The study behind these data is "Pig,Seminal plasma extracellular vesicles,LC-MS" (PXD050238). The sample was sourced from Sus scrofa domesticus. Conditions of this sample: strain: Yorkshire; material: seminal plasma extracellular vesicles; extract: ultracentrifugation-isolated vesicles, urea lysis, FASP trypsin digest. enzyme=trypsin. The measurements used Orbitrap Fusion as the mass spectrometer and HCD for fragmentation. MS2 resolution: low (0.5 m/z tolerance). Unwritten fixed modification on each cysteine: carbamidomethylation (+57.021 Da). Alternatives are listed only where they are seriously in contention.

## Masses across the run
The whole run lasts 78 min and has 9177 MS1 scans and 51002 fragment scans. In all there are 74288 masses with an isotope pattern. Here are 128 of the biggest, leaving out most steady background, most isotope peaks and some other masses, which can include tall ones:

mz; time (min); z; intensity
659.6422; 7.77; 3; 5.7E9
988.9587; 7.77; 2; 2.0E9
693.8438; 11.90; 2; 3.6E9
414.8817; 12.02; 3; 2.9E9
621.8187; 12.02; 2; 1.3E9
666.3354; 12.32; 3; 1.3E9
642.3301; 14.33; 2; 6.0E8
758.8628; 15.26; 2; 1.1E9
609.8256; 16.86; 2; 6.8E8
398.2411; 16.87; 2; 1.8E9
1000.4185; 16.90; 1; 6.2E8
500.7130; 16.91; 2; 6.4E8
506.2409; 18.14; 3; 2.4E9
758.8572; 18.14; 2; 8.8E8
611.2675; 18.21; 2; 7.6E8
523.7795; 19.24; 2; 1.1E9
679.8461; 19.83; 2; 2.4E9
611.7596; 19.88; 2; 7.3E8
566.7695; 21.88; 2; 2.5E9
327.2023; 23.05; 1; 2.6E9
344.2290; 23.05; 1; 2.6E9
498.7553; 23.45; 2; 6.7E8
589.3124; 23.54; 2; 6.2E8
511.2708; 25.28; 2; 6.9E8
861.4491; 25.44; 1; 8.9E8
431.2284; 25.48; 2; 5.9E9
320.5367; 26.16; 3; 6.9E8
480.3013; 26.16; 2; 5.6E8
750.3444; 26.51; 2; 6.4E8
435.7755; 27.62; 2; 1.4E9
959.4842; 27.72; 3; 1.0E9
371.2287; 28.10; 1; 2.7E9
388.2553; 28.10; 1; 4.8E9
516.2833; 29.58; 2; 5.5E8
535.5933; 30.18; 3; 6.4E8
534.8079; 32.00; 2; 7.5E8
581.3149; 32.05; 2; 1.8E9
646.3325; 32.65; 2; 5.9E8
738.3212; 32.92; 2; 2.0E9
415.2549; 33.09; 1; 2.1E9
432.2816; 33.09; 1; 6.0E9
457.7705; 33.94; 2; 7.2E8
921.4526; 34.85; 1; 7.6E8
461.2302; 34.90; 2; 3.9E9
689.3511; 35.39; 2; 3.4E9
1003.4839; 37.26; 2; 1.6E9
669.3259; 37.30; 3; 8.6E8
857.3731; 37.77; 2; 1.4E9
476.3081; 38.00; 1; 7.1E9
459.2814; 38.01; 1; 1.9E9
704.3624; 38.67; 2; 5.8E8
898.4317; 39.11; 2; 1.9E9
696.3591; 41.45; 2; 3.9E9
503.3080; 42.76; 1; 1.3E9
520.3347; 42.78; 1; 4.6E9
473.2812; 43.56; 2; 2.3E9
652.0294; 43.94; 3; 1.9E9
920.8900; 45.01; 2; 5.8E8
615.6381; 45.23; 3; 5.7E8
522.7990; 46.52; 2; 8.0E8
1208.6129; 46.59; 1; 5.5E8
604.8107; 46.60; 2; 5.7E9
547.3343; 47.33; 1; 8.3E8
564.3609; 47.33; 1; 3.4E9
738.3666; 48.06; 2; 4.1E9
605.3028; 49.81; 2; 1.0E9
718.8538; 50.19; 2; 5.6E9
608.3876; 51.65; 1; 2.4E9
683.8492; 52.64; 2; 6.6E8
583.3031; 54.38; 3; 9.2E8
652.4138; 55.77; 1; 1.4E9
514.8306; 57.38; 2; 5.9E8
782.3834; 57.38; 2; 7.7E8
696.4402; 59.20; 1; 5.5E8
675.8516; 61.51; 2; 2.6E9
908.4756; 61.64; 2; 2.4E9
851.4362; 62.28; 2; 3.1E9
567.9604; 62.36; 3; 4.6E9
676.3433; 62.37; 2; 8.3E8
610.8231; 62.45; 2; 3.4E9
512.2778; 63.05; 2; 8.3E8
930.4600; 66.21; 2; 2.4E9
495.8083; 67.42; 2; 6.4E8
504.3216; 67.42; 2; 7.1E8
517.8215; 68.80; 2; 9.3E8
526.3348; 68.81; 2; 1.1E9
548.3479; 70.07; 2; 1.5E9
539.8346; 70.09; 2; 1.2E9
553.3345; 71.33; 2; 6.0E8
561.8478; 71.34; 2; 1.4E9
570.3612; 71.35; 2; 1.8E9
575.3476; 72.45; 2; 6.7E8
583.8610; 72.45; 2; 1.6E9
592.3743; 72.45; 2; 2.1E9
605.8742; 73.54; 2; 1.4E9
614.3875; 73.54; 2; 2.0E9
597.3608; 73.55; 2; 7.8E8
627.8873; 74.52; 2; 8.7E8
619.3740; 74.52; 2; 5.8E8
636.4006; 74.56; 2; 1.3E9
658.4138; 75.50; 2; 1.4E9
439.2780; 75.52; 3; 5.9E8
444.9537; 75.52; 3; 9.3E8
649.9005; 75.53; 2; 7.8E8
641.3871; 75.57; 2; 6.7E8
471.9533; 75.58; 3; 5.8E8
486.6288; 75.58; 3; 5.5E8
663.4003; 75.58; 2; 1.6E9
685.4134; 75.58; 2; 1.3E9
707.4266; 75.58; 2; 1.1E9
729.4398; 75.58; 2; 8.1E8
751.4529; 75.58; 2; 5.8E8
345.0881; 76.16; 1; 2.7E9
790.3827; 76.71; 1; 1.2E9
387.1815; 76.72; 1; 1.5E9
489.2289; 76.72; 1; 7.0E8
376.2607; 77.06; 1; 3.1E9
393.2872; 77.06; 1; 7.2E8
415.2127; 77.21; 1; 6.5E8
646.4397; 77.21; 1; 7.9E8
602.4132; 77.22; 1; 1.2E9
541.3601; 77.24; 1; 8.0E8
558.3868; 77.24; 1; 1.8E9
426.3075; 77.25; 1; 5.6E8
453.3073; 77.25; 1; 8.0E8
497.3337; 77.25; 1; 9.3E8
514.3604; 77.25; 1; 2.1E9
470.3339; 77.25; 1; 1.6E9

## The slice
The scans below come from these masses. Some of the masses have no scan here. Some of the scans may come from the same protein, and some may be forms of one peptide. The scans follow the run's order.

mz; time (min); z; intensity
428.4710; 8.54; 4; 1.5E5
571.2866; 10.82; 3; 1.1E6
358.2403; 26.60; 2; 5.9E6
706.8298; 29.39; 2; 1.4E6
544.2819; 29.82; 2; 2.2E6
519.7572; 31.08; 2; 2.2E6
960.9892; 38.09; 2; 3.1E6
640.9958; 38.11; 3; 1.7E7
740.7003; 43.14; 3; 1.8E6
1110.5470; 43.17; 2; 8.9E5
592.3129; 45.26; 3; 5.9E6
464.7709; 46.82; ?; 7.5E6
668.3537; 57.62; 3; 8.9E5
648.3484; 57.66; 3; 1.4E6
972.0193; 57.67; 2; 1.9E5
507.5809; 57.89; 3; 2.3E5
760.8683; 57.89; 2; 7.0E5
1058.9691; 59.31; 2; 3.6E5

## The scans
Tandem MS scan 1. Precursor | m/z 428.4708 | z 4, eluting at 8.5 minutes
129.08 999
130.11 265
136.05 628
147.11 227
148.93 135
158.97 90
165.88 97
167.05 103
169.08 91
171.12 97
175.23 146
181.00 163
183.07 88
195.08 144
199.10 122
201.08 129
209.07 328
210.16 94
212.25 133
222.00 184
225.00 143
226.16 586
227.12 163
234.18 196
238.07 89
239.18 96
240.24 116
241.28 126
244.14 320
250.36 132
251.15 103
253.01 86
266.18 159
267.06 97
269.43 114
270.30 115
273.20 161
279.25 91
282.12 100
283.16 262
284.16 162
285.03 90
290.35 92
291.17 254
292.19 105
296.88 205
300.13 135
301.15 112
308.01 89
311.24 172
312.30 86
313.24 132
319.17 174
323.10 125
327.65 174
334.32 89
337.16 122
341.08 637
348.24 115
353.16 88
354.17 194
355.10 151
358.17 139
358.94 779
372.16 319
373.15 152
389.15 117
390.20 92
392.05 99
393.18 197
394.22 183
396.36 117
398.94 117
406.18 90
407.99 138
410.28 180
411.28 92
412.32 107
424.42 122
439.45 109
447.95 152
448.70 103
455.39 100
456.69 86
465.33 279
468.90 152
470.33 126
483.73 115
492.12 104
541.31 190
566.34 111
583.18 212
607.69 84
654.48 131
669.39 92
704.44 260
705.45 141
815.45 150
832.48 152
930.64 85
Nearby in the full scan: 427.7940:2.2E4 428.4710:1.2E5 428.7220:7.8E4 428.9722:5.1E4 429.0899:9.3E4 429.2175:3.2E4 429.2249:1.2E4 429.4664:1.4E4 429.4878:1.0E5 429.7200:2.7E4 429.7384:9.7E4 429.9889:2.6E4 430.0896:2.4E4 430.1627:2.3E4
Fragment ions:
ion	m/z
y1 +K	147.11
y2 +S	234.18
y3 +G	291.17
y5 +LH	541.31
y6 +Y	704.44
y7 +Q	832.48
y8²⁺ +P	465.33
b2 +DK	244.14
b3 +Q	372.16
y1-H2O	129.08
y3-H2O	273.20
b2-H2O	226.16
b3-H2O	354.17
immonium Y	136.05
y6 M+1	705.45
Putative IDs:
1) DKQPNAQPQYLHGSK (secure, 99%)
From: Cytoplasmic FMR1-interacting protein (A0A8D0LSF6)

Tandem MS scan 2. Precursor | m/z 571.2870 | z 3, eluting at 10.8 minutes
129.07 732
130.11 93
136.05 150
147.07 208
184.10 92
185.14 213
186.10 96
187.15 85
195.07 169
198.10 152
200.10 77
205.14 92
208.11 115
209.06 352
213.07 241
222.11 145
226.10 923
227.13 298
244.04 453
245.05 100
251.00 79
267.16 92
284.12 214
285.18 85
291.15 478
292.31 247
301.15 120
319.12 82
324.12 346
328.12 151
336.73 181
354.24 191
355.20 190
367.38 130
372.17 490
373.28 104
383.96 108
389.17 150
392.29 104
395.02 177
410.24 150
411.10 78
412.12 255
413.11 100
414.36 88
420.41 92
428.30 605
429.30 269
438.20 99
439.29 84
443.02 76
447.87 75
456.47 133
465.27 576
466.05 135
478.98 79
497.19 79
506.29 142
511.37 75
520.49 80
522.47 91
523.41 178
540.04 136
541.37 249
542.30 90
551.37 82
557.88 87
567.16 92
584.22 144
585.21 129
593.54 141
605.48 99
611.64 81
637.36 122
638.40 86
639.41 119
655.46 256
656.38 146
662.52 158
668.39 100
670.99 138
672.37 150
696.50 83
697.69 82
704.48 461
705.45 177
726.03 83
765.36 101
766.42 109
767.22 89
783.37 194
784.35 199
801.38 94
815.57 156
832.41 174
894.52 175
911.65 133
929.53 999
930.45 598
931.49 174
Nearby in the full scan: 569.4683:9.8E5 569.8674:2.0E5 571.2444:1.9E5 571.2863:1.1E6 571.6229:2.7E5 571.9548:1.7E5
Compared with scan 1, this peptide measures about 0.99 Da heavier. Shared peaks include that scan's b2, b3, y1, y3, y5, y6, y7 and y8²⁺.
Fragment ions:
ion	m/z
y1 +K	147.07
y3 +GS	291.15
y4 +H	428.30
y5 +L	541.37
y6 +Y	704.48
y7 +Q	832.41
y8 +P	929.53
y8²⁺	465.27
y12²⁺	670.99
y12³⁺	447.87
b2 +DK	244.04
b3 +Q	372.17
b5 +PN[Deamidated]	584.22
b7²⁺ +AQ	392.29
y1-H2O	129.07
y4-H2O	410.24
b2-H2O	226.10
b3-H2O	354.24
b6-H2O	637.36
b7 or b14²⁺	783.37
immonium Y	136.05
b3 M+1	373.28
y5 M+1	542.30
y6 M+1	705.45
y8 M+1	930.45
Putative IDs:
1) DKQPN[Deamidated]AQPQYLHGSK (probable, 95%)
From: Cytoplasmic FMR1-interacting protein (A0A8D0LSF6)

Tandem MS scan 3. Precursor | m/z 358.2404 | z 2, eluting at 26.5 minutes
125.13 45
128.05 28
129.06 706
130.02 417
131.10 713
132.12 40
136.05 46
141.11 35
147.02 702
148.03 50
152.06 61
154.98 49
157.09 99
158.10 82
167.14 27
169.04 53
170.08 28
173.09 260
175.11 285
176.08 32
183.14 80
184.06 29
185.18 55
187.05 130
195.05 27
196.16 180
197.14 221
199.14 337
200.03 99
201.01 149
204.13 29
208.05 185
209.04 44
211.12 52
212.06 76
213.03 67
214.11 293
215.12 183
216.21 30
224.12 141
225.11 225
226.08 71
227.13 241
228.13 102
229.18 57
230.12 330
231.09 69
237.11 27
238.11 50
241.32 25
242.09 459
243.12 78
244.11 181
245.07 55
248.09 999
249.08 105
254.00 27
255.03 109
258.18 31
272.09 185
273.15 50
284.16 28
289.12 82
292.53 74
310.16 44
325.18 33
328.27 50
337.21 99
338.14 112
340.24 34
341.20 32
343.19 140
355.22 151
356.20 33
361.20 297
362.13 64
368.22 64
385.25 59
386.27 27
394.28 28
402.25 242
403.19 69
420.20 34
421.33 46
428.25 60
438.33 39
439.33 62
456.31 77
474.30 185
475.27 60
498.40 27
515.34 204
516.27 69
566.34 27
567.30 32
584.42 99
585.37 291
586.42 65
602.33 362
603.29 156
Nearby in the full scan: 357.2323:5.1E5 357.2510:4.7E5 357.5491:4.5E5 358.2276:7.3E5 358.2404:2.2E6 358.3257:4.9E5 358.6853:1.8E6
Fragment ions:
ion	m/z
y1 +K	147.02
y2 +T	248.09
y3 +L	361.20
y4 +L	474.30
y6 +GA	602.33
b3 +IGA	242.09
b4 +L	355.22
y1-H2O	129.06
y2-H2O	230.12
y3-H2O	343.19
y4-H2O	456.31
b3-H2O	224.12
b4-H2O	337.21
a3	214.11
b4 M+1	356.20
y3 M+1	362.13
y4 M+1	475.27
y6 M+1	603.29
Putative IDs:
1) IGALLTK (uncertain, 50%)
2) LGALLTK (uncertain, 50%)
From: 4'-phosphopantetheine phosphatase (A0A4X1W8B5)

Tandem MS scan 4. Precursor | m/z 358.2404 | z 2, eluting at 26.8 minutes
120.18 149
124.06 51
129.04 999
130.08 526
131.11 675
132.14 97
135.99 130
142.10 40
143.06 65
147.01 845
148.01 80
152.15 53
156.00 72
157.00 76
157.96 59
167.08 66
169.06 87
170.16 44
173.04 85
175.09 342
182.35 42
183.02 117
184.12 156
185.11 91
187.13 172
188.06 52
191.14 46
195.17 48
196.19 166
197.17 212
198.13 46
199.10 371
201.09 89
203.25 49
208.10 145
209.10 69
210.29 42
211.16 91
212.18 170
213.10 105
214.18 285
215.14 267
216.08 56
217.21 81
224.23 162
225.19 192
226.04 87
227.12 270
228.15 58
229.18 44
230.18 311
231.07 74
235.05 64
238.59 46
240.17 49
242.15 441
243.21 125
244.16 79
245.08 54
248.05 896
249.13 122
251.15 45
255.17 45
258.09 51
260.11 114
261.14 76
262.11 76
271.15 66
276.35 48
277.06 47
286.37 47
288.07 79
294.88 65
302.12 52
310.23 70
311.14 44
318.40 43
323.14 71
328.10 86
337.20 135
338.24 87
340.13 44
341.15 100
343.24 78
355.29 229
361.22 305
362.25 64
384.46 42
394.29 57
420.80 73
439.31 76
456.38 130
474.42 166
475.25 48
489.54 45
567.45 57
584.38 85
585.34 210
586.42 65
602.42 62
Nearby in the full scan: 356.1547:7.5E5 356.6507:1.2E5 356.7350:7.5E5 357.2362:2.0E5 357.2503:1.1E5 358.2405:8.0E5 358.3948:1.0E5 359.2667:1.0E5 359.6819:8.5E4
Fragment ions:
ion	m/z
y1 +K	147.01
y2 +T	248.05
y3 +L	361.22
y4 +L	474.42
y6 +GA	602.42
b3 +IGA	242.15
b4 +L	355.29
y1-H2O	129.04
b3-H2O	224.23
b4-H2O	337.20
a3	214.18
y3 M+1	362.25
y4 M+1	475.25
Putative IDs:
1) IGALLTK (uncertain, 50%)
2) LGALLTK (uncertain, 50%)
From: 4'-phosphopantetheine phosphatase (A0A4X1W8B5)

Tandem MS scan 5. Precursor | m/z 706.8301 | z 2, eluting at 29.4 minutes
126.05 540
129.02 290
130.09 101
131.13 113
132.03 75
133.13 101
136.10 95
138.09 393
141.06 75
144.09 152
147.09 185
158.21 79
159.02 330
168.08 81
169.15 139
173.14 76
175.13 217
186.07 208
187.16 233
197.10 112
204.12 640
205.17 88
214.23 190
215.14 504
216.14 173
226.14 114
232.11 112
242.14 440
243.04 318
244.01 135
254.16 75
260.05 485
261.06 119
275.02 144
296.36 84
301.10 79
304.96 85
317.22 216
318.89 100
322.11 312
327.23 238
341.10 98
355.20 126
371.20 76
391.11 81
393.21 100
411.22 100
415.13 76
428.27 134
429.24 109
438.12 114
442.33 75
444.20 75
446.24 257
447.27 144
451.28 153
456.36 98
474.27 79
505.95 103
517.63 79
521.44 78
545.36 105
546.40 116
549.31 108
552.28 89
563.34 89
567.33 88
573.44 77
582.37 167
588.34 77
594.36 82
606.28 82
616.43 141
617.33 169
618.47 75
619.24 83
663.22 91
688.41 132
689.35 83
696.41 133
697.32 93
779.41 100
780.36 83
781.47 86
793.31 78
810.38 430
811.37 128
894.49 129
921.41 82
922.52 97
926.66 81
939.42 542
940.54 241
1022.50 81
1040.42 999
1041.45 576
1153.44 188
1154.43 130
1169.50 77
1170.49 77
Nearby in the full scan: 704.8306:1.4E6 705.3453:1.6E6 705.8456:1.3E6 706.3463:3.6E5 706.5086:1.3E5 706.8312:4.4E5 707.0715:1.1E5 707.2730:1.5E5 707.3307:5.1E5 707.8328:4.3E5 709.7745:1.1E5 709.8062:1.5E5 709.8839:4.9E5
Fragment ions:
ion	m/z
y1 +R	175.13
y2 +F	322.11
y3 +E	451.28
y4 +M	582.37
y5 +N	696.41
y6 +N	810.38
y7 +E	939.42
y8 +T	1040.42
y9 +L	1153.44
b2 +TG	159.02
b3 +T	260.05
b5 +LT	474.27
y6-NH3	793.31
b2-H2O	141.06
b3-H2O	242.14
b4-H2O	355.20
a2	131.13
a3	232.11
a5	446.24
y6 M+1	811.37
y7 M+1	940.54
y8 M+1	1041.45
y9 M+1	1154.43
Putative IDs:
1) TGTLTENNMEFR (secure, 99%)
From: Phospholipid-transporting ATPase (A0A8D1N517)

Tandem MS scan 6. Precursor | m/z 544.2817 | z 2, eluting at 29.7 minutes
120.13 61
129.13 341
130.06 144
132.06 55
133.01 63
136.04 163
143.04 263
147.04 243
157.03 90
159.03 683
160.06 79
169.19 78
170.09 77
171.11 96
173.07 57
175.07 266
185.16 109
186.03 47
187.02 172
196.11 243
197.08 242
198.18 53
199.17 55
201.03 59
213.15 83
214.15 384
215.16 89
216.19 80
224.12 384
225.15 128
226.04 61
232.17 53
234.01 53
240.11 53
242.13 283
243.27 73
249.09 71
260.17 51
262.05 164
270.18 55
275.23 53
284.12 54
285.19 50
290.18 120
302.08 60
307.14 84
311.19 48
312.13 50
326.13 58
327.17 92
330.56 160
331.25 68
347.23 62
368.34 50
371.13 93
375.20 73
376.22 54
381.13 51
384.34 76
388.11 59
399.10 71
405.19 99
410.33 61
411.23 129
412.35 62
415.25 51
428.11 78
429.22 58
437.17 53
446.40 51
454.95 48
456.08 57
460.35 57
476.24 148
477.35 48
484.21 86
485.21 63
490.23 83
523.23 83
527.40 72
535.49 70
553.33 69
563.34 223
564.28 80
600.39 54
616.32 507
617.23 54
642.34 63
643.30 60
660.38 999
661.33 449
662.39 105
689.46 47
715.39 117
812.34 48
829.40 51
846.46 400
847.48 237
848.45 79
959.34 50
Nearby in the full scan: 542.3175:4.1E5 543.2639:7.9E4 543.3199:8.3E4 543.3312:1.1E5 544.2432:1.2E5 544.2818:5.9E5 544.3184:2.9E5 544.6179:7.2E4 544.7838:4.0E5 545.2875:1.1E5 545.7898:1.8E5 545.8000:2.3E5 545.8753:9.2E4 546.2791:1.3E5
Fragment ions:
ion	m/z
y1 +R	175.07
y3 +TE	405.19
y4 +A	476.24
y5 +S	563.34
y6 +P	660.38
y7 +W	846.46
b2 +QL	242.13
y1-H2O	157.03
y6-H2O	642.34
y7-NH3	829.40
b2-H2O	224.12
b3-H2O	410.33
b3-NH3	411.23
a2	214.15
immonium W	159.03
y4 M+1	477.35
y5 M+1	564.28
y6 M+1	661.33
y7 M+1	847.48
Putative IDs:
1) QLWPSATER (secure, 99%)
From: Phospholipid-transporting ATPase (A0A8D1N517)

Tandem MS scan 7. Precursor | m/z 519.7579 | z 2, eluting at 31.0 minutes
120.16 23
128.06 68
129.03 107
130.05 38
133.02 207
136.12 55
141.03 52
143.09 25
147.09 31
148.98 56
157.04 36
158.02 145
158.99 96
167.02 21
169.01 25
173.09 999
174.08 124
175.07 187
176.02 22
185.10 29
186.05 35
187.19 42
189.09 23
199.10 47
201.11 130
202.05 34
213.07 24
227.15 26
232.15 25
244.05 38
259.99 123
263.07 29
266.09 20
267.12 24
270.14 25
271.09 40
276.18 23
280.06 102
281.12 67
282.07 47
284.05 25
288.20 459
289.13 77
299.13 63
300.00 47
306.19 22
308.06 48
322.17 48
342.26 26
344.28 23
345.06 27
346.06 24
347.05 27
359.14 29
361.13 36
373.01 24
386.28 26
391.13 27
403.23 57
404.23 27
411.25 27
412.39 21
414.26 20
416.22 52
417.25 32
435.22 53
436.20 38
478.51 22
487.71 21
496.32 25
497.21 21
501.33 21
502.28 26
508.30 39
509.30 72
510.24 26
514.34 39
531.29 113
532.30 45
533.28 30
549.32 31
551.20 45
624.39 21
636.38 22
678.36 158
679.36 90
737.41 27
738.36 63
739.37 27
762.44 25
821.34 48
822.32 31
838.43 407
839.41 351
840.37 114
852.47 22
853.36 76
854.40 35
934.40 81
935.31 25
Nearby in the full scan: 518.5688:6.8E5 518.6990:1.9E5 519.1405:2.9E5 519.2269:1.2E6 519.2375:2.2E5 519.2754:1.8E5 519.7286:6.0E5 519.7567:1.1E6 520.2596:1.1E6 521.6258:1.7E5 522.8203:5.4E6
Fragment ions:
ion	m/z
y1 +R	175.07
y2 +L	288.20
y3 +N[Deamidated]	403.23
y4 +Q	531.29
y5 +F	678.36
y6 +C	838.43
b2 +TV	201.11
b3 +C	361.13
b4 +F	508.30
b5 +Q	636.38
y1-NH3	158.02
y6-NH3	821.34
a2	173.09
immonium F	120.16
y4 M+1	532.30
y5 M+1	679.36
y6-NH3 M+1	822.32
Putative IDs:
1) TVCFQN[Deamidated]LR (secure, 99%)
From: Cytoplasmic FMR1-interacting protein (A0A8D0LSF6)

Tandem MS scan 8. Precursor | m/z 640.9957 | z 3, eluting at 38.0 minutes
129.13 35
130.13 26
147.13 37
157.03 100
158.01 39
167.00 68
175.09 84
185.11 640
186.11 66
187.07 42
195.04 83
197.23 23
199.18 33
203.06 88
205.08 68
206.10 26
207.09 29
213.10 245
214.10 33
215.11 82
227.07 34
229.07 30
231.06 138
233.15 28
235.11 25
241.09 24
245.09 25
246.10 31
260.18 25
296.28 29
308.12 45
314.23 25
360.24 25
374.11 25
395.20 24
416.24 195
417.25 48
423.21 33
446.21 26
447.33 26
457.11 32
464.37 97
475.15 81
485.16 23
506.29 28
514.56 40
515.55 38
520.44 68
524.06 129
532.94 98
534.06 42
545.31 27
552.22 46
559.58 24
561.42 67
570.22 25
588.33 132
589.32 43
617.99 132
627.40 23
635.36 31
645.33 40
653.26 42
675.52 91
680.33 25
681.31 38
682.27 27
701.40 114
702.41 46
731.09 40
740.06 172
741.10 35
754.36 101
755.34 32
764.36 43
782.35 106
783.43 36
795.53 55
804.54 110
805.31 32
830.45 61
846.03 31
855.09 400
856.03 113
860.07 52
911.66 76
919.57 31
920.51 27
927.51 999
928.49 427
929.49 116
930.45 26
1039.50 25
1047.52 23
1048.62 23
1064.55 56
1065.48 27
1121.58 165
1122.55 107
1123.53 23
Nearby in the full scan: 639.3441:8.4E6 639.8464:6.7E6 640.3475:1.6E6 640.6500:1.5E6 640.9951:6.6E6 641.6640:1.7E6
Fragment ions:
ion	m/z
y1 +R	175.09
y2 +A	246.10
y4 +AV	416.24
y6 +GD	588.33
y7 +I	701.40
y8 +E	830.45
y9 +P	927.51
y9²⁺	464.37
y10 +H	1064.55
y10²⁺	532.94
y11 +G	1121.58
y11²⁺	561.42
y12²⁺ +I	617.99
y13²⁺ +D	675.52
y14²⁺ +E	740.06
y15²⁺ +E	804.54
y16²⁺ +T	855.09
b2 +VL	213.10
b3 +T	314.23
y1-H2O	157.03
b7-H2O	782.35
a2	185.11
y4 M+1	417.25
y6 M+1	589.32
y7 M+1	702.41
b7-H2O M+1	783.43
y9 M+1	928.49
y10 M+1	1065.48
y11 M+1	1122.55
Putative IDs:
1) VLTEEDIGHPEIGDAVAR (secure, 99%)
From: Farnesyl pyrophosphate synthase (A0A480M7E5)

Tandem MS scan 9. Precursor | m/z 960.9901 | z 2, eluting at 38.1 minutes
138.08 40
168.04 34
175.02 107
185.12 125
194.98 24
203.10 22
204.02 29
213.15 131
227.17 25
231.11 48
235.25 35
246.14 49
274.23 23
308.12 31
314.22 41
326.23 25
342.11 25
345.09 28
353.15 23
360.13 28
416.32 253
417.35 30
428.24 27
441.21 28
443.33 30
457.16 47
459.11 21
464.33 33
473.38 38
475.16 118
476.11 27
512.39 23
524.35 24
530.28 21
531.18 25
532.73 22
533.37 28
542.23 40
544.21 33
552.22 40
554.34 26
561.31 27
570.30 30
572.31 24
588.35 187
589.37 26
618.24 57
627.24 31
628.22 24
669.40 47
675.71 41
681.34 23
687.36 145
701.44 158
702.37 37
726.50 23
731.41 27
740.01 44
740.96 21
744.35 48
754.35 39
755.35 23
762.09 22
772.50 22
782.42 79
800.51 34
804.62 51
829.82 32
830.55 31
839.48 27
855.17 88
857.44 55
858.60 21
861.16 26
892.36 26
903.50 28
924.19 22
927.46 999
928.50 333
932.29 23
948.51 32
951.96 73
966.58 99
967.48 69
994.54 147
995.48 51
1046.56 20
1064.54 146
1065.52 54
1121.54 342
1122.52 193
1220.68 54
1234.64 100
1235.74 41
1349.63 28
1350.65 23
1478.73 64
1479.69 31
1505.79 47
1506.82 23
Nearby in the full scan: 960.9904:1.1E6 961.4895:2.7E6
The same neutral mass as scan 8, at another charge and at about the same time. The peaks in common include that scan's y6, y7, y8, y9, y10, y11, y11²⁺ and y16²⁺.
Fragment ions:
ion	m/z
y1 +R	175.02
y2 +A	246.14
y4 +AV	416.32
y6 +GD	588.35
y7 +I	701.44
y8 +E	830.55
y9 +P	927.46
y10 +H	1064.54
y11 +G	1121.54
y11²⁺	561.31
y12 +I	1234.64
y13 +D	1349.63
y14 +E	1478.73
y16²⁺ +TE	855.17
b2 +VL	213.15
b3 +T	314.22
b4 +E	443.33
b5 +E	572.31
b6 +D	687.36
b7 +I	800.51
b8 +G	857.44
b9 +H	994.54
b11 +PE	1220.68
b14 +IGD	1505.79
y6-H2O	570.30
y10-H2O	1046.56
b5-H2O	554.34
b6-H2O	669.40
b7-H2O	782.42
b8-H2O	839.48
a2	185.12
a5	544.21
a7	772.50
a9	966.58
y4 M+1	417.35
y6 M+1	589.37
y7 M+1	702.37
b8 M+1	858.60
y9 M+1	928.50
b9 M+1	995.48
y10 M+1	1065.52
y11 M+1	1122.52
y12 M+1	1235.74
y13 M+1	1350.65
y14 M+1	1479.69
b14 M+1	1506.82
Putative IDs:
1) VLTEEDIGHPEIGDAVAR (secure, 99%)
From: Farnesyl pyrophosphate synthase (A0A480M7E5)

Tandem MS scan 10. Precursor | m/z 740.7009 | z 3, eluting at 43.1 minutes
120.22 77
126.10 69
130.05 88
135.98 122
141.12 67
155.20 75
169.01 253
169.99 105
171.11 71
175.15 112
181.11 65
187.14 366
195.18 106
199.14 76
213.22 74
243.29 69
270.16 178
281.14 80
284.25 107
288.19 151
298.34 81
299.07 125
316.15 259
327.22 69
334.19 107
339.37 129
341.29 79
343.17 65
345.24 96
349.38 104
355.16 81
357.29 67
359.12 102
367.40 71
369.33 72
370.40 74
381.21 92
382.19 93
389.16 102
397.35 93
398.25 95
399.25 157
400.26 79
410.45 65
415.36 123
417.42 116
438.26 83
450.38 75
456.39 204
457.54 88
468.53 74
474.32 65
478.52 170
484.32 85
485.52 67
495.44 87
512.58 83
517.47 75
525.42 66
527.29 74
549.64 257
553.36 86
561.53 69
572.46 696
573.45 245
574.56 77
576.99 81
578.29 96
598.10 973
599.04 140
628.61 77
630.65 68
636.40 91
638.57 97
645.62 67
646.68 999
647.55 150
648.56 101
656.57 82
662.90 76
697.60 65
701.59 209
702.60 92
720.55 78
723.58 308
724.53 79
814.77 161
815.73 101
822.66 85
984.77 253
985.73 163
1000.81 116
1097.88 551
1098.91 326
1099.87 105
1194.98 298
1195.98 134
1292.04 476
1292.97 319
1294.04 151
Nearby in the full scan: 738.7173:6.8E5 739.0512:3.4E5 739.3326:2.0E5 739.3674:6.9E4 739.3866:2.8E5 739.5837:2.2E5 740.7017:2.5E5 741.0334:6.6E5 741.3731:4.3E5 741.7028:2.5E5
Fragment ions:
ion	m/z
y6	572.46
y7 +E	701.59
y8 +I	814.77
y10 +GE	1000.81
y11 +P	1097.88
y11²⁺	549.64
y12 +P	1194.98
y12²⁺	598.10
y13 +P	1292.04
y13²⁺	646.68
b2 +[Acetyl]-SG	187.14
b4 +ET	417.42
b5 +G	474.32
b3-H2O	298.34
b5-H2O	456.39
b14-H2O²⁺	630.65
y6 M+1	573.45
y7 M+1	702.60
y8 M+1	815.73
y11 M+1	1098.91
y12 M+1	1195.98
y13 M+1	1292.97
Putative IDs:
1) [Acetyl]-SGETGPTSVAPPPGEIEPGSGVR (secure, 99%)
From: Migration and invasion enhancer 1 (A0A8D0WUE3)

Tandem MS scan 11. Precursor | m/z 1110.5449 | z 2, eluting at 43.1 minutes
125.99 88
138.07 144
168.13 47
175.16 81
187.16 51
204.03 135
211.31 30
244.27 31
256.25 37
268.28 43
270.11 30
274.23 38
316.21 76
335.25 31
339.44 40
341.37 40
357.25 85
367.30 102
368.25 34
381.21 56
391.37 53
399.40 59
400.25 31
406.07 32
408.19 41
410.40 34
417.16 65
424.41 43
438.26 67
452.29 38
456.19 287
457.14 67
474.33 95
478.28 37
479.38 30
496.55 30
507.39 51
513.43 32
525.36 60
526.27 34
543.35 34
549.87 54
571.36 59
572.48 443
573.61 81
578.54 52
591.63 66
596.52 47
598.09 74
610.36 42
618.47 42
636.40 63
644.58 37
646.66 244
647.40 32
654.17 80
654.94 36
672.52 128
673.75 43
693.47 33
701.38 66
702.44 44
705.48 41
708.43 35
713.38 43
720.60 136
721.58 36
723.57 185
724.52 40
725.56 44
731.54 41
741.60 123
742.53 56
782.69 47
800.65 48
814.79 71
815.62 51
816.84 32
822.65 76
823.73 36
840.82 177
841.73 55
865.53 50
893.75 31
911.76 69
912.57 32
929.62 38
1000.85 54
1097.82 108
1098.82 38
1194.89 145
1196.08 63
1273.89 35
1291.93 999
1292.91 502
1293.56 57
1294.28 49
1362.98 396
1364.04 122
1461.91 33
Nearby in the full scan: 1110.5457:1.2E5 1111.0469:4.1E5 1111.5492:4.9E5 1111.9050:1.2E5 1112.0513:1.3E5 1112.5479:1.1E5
Same neutral mass as scan 10, at another charge and at about the same time. Recurring here: that scan's b5, y6, y8, y10, y11, y12, y13 and y13²⁺.
Fragment ions:
ion	m/z
y1 +R	175.16
y6	572.48
y8 +IE	814.79
y10 +GE	1000.85
y11 +P	1097.82
y12 +P	1194.89
y13 +P	1291.93
y13²⁺	646.66
y14 +A	1362.98
y15 +V	1461.91
b2 +[Acetyl]-SG	187.16
b3 +E	316.21
b5 +TG	474.33
b6 +P	571.36
b7 +T	672.52
b10 +SVA	929.62
y13-H2O	1273.89
b4-H2O	399.40
b5-H2O	456.19
b8-H2O	741.60
b9-H2O	840.82
b10-H2O	911.76
a7	644.58
b5-H2O M+1	457.14
y6 M+1	573.61
b8-H2O M+1	742.53
b9-H2O M+1	841.73
b10-H2O M+1	912.57
y11 M+1	1098.82
y12 M+1	1196.08
y13 M+1	1292.91
y14 M+1	1364.04
Putative IDs:
1) [Acetyl]-SGETGPTSVAPPPGEIEPGSGVR (secure, 99%)
From: Migration and invasion enhancer 1 (A0A8D0WUE3)

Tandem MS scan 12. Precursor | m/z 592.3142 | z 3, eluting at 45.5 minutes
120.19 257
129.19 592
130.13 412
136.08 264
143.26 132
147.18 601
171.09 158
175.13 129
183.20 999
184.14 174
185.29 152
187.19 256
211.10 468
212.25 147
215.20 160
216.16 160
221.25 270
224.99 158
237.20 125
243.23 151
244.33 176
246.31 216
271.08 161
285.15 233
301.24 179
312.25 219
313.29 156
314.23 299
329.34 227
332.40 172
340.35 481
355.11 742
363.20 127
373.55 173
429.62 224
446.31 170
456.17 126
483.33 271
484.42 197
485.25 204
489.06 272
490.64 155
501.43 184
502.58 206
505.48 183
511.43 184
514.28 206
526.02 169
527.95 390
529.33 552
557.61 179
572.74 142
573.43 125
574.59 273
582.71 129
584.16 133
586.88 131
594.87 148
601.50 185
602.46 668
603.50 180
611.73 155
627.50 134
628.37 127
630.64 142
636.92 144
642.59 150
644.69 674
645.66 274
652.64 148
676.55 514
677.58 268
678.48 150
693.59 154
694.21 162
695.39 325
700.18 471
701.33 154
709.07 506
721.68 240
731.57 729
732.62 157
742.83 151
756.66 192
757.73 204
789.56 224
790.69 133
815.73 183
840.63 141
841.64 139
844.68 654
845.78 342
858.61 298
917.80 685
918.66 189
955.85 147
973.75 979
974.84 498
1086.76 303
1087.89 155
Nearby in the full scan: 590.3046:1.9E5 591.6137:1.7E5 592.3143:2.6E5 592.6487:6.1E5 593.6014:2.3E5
Fragment ions:
ion	m/z
y1 +K	147.18
y2 +V	246.31
y5 +SQI	574.59
y6 +F	721.68
y7 +H	858.61
b4	529.33
b5 +F	676.55
b6 +I	789.56
b8²⁺ +QH	527.95
b9²⁺ +F	601.50
b10²⁺ +S	644.69
b11²⁺ +Q	709.07
y1-H2O	129.19
immonium F	120.19
b5 M+1	677.58
b6 M+1	790.69
Putative IDs:
1) ERQDFIQHFSQIVK (secure, 99%)
From: Farnesyl pyrophosphate synthase (A0A480M7E5)

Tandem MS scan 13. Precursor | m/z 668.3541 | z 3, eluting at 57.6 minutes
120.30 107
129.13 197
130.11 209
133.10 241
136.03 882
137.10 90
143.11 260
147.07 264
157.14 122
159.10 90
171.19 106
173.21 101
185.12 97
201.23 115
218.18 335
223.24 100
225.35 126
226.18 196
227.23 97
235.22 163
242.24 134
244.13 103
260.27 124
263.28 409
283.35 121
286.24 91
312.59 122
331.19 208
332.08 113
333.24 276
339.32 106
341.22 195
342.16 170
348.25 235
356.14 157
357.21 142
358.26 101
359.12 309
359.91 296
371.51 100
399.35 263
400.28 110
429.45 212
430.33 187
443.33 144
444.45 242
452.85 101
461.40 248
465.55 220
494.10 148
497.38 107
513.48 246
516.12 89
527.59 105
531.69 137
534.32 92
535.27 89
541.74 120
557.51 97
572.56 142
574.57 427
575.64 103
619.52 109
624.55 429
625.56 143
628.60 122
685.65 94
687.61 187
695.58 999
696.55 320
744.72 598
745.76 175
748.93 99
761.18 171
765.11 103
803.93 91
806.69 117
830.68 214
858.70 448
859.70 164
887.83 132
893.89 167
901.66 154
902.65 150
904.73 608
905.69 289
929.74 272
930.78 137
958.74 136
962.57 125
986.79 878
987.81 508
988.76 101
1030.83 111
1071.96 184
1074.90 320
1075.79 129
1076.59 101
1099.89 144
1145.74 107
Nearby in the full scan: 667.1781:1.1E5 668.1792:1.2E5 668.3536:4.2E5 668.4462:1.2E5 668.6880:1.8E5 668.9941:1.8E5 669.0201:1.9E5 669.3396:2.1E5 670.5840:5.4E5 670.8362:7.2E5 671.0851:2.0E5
Fragment ions:
ion	m/z
y2 +AK	218.18
y3 +D	333.24
y4 +Q	461.40
y5 +L	574.57
y6 +L	687.61
y7 +G	744.72
y8 +C	904.73
y10 +GI	1074.90
y11 +A	1145.74
b3 +RLE	399.35
b5 +PQ	624.55
b6 +A	695.58
b7 +Y	858.70
b8 +A	929.74
b8²⁺	465.55
b9 +G	986.79
b9²⁺	494.10
b10 +I	1099.89
b16²⁺	893.89
a3	371.51
y5 M+1	575.64
b5 M+1	625.56
b6 M+1	696.55
y7 M+1	745.76
b7 M+1	859.70
y8 M+1	905.69
b8 M+1	930.78
b9 M+1	987.81
y10 M+1	1075.79
Putative IDs:
1) RLEPQAYAGICGLLQDAK (secure, 99%)
From: Phospholipid-transporting ATPase (A0A8D1N517)

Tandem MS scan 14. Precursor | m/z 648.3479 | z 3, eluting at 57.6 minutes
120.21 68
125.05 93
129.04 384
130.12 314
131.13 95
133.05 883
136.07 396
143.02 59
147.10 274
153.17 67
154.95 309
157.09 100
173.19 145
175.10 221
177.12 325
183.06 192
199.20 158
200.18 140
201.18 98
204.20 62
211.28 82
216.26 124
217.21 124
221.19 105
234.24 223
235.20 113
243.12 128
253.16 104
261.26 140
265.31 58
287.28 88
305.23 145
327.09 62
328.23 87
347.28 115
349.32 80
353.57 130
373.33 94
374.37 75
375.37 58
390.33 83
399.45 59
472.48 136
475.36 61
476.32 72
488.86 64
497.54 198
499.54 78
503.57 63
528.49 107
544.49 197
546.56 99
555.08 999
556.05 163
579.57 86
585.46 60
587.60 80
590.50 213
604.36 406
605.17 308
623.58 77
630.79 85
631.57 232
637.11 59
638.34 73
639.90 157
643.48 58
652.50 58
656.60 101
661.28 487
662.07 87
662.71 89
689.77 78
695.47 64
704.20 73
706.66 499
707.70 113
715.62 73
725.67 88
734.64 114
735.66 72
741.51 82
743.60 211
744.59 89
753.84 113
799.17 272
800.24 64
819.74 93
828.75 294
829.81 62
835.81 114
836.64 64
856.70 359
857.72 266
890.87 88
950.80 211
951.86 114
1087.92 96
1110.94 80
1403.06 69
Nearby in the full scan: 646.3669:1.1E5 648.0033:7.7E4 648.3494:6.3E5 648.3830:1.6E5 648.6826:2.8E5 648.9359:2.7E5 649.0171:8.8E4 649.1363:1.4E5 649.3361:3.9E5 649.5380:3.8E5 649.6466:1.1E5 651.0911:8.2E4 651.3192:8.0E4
Fragment ions:
ion	m/z
y1 +K	147.10
y2 +S	234.24
y3 +L	347.28
y5 +FE	623.58
y7 +VL	835.81
y8 +D	950.80
y9 +H	1087.92
y9²⁺	544.49
b2²⁺ +RL	136.07
b3 +E	399.45
b4 +E	528.49
b5 +Q	656.60
b6 +S	743.60
b7 +L	856.70
b8²⁺ +H	497.54
b9²⁺ +D	555.08
b10²⁺ +V	604.36
b11²⁺ +L	661.28
b12²⁺ +F	734.64
b13²⁺ +E	799.17
y2-H2O	216.26
a6	715.62
b12-H2O²⁺ or b6-H2O	725.67
immonium F	120.21
b6 M+1	744.59
y7 M+1	836.64
y8 M+1	951.86
Putative IDs:
1) RLEEQSLHDVLFELSK (secure, 99%)
From: Phospholipid-transporting ATPase (A0A8D1N517)

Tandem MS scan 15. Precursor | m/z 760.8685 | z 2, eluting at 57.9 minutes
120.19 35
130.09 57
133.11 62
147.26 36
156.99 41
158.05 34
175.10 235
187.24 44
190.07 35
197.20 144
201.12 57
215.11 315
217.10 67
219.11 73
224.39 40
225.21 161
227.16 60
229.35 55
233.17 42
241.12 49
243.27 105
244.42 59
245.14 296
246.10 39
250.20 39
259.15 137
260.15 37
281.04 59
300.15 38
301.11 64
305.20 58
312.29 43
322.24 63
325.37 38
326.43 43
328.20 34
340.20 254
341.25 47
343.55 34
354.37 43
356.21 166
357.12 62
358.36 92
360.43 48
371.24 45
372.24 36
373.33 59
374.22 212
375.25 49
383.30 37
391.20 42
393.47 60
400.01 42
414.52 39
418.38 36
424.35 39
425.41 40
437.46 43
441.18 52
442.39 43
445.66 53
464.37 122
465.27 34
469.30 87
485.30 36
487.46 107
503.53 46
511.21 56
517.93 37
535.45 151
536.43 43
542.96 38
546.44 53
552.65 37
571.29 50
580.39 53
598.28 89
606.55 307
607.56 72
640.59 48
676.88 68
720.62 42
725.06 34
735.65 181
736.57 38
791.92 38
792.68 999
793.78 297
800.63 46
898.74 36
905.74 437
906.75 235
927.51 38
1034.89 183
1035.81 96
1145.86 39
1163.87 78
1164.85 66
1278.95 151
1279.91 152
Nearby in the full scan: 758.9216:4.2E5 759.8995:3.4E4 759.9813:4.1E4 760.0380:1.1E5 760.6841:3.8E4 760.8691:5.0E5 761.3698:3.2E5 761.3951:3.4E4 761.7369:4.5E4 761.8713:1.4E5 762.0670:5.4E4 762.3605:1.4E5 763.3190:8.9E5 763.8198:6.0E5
Fragment ions:
ion	m/z
y1 +R	175.10
y3 +AF	393.47
y4 +A	464.37
y5 +A	535.45
y6 +A	606.55
y7 +E	735.65
y8 +G	792.68
y9 +L	905.74
y10 +E	1034.89
y11 +E	1163.87
y12 +D	1278.95
b2 +EL	243.27
b3 +D	358.36
b4 +E	487.46
y11-H2O	1145.86
b2-H2O	225.21
b3-H2O	340.20
b4-H2O	469.30
b5-H2O	598.28
a2	215.11
immonium F	120.19
y4 M+1	465.27
y5 M+1	536.43
y6 M+1	607.56
y7 M+1	736.57
y8 M+1	793.78
y9 M+1	906.75
y10 M+1	1035.81
y11 M+1	1164.85
y12 M+1	1279.91
Putative IDs:
1) ELDEELGEAAAAFR (secure, 99%)
From: U8 snoRNA-decapping enzyme (A0A8D1DZ14)

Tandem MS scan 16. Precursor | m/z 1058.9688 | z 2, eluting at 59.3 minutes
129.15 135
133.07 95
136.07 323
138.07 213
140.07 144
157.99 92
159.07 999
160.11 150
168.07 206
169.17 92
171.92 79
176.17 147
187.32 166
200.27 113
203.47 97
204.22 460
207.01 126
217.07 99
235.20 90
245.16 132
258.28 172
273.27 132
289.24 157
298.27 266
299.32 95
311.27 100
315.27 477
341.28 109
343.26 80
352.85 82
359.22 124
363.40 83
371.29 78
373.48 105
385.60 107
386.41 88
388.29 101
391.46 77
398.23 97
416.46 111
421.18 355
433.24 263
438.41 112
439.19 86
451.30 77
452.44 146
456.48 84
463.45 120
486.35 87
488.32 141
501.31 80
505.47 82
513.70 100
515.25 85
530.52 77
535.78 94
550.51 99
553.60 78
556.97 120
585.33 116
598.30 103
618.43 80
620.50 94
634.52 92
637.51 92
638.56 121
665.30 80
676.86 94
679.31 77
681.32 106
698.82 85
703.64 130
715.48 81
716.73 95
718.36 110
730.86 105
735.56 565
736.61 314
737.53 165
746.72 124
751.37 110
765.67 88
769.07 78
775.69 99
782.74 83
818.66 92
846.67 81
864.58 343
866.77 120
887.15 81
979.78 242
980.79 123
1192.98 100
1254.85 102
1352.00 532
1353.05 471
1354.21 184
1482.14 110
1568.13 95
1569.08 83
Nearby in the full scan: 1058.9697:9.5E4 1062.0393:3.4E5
Fragment ions:
ion	m/z
y2 +NR	289.24
y3 +Y	452.44
y4 +W	638.56
y5 +P	735.56
y6 +E	864.58
y7 +D	979.78
y9 +FQ	1254.85
y10 +P	1352.00
b2 +YA	235.20
b3 +W	421.18
b6 +QSE	765.67
y4-H2O	620.50
b5-H2O	618.43
immonium W	159.07
y5 M+1	736.61
y7 M+1	980.79
y10 M+1	1353.05
Putative IDs:
1) YAWQSEPFQDEPWYNR via the M+1 peak (secure, 99%)
From: Phospholipid-transporting ATPase (A0A8D1N517)

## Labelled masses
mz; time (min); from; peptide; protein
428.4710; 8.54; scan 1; DKQPNAQPQYLHGSK; Cytoplasmic FMR1-interacting protein (A0A8D0LSF6)
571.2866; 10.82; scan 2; DKQPN[Deamidated]AQPQYLHGSK; Cytoplasmic FMR1-interacting protein (A0A8D0LSF6)
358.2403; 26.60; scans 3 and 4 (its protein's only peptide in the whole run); IGALLTK (I or L uncertain); 4'-phosphopantetheine phosphatase (A0A4X1W8B5) (rests on one peptide)
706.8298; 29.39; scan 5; TGTLTENNMEFR; Phospholipid-transporting ATPase (A0A8D1N517)
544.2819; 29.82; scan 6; QLWPSATER; Phospholipid-transporting ATPase (A0A8D1N517)
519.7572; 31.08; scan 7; TVCFQN[Deamidated]LR; Cytoplasmic FMR1-interacting protein (A0A8D0LSF6)
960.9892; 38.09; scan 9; VLTEEDIGHPEIGDAVAR; Farnesyl pyrophosphate synthase (A0A480M7E5)
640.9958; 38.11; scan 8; VLTEEDIGHPEIGDAVAR; Farnesyl pyrophosphate synthase (A0A480M7E5)
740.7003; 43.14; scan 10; [Acetyl]-SGETGPTSVAPPPGEIEPGSGVR; Migration and invasion enhancer 1 (A0A8D0WUE3)
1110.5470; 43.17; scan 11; [Acetyl]-SGETGPTSVAPPPGEIEPGSGVR; Migration and invasion enhancer 1 (A0A8D0WUE3)
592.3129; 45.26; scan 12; ERQDFIQHFSQIVK; Farnesyl pyrophosphate synthase (A0A480M7E5)
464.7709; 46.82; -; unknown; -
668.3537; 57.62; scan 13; RLEPQAYAGICGLLQDAK; Phospholipid-transporting ATPase (A0A8D1N517)
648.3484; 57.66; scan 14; RLEEQSLHDVLFELSK; Phospholipid-transporting ATPase (A0A8D1N517)
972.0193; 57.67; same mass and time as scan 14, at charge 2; RLEEQSLHDVLFELSK; Phospholipid-transporting ATPase (A0A8D1N517)
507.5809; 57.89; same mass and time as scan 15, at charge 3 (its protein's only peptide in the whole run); ELDEELGEAAAAFR; U8 snoRNA-decapping enzyme (A0A8D1DZ14) (rests on one peptide)
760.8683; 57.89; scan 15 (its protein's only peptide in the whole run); ELDEELGEAAAAFR; U8 snoRNA-decapping enzyme (A0A8D1DZ14) (rests on one peptide)
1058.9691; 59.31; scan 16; YAWQSEPFQDEPWYNR via the M+1 peak; Phospholipid-transporting ATPase (A0A8D1N517)

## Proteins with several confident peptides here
- Scans 1, 2 and 7: 2 peptides of Cytoplasmic FMR1-interacting protein (A0A8D0LSF6). These scans cover residues 878-892 and 991-998 of its 1253 residues.
- Scans 5, 6, 13, 14 and 16: 5 peptides of Phospholipid-transporting ATPase (A0A8D1N517). These scans cover residues 338-353, 438-449, 636-653, 738-753 and 1120-1128 of its 1148 residues.
- Scans 8, 9 and 12: 2 peptides of Farnesyl pyrophosphate synthase (A0A480M7E5). These scans cover residues 81-112 of its 377 residues.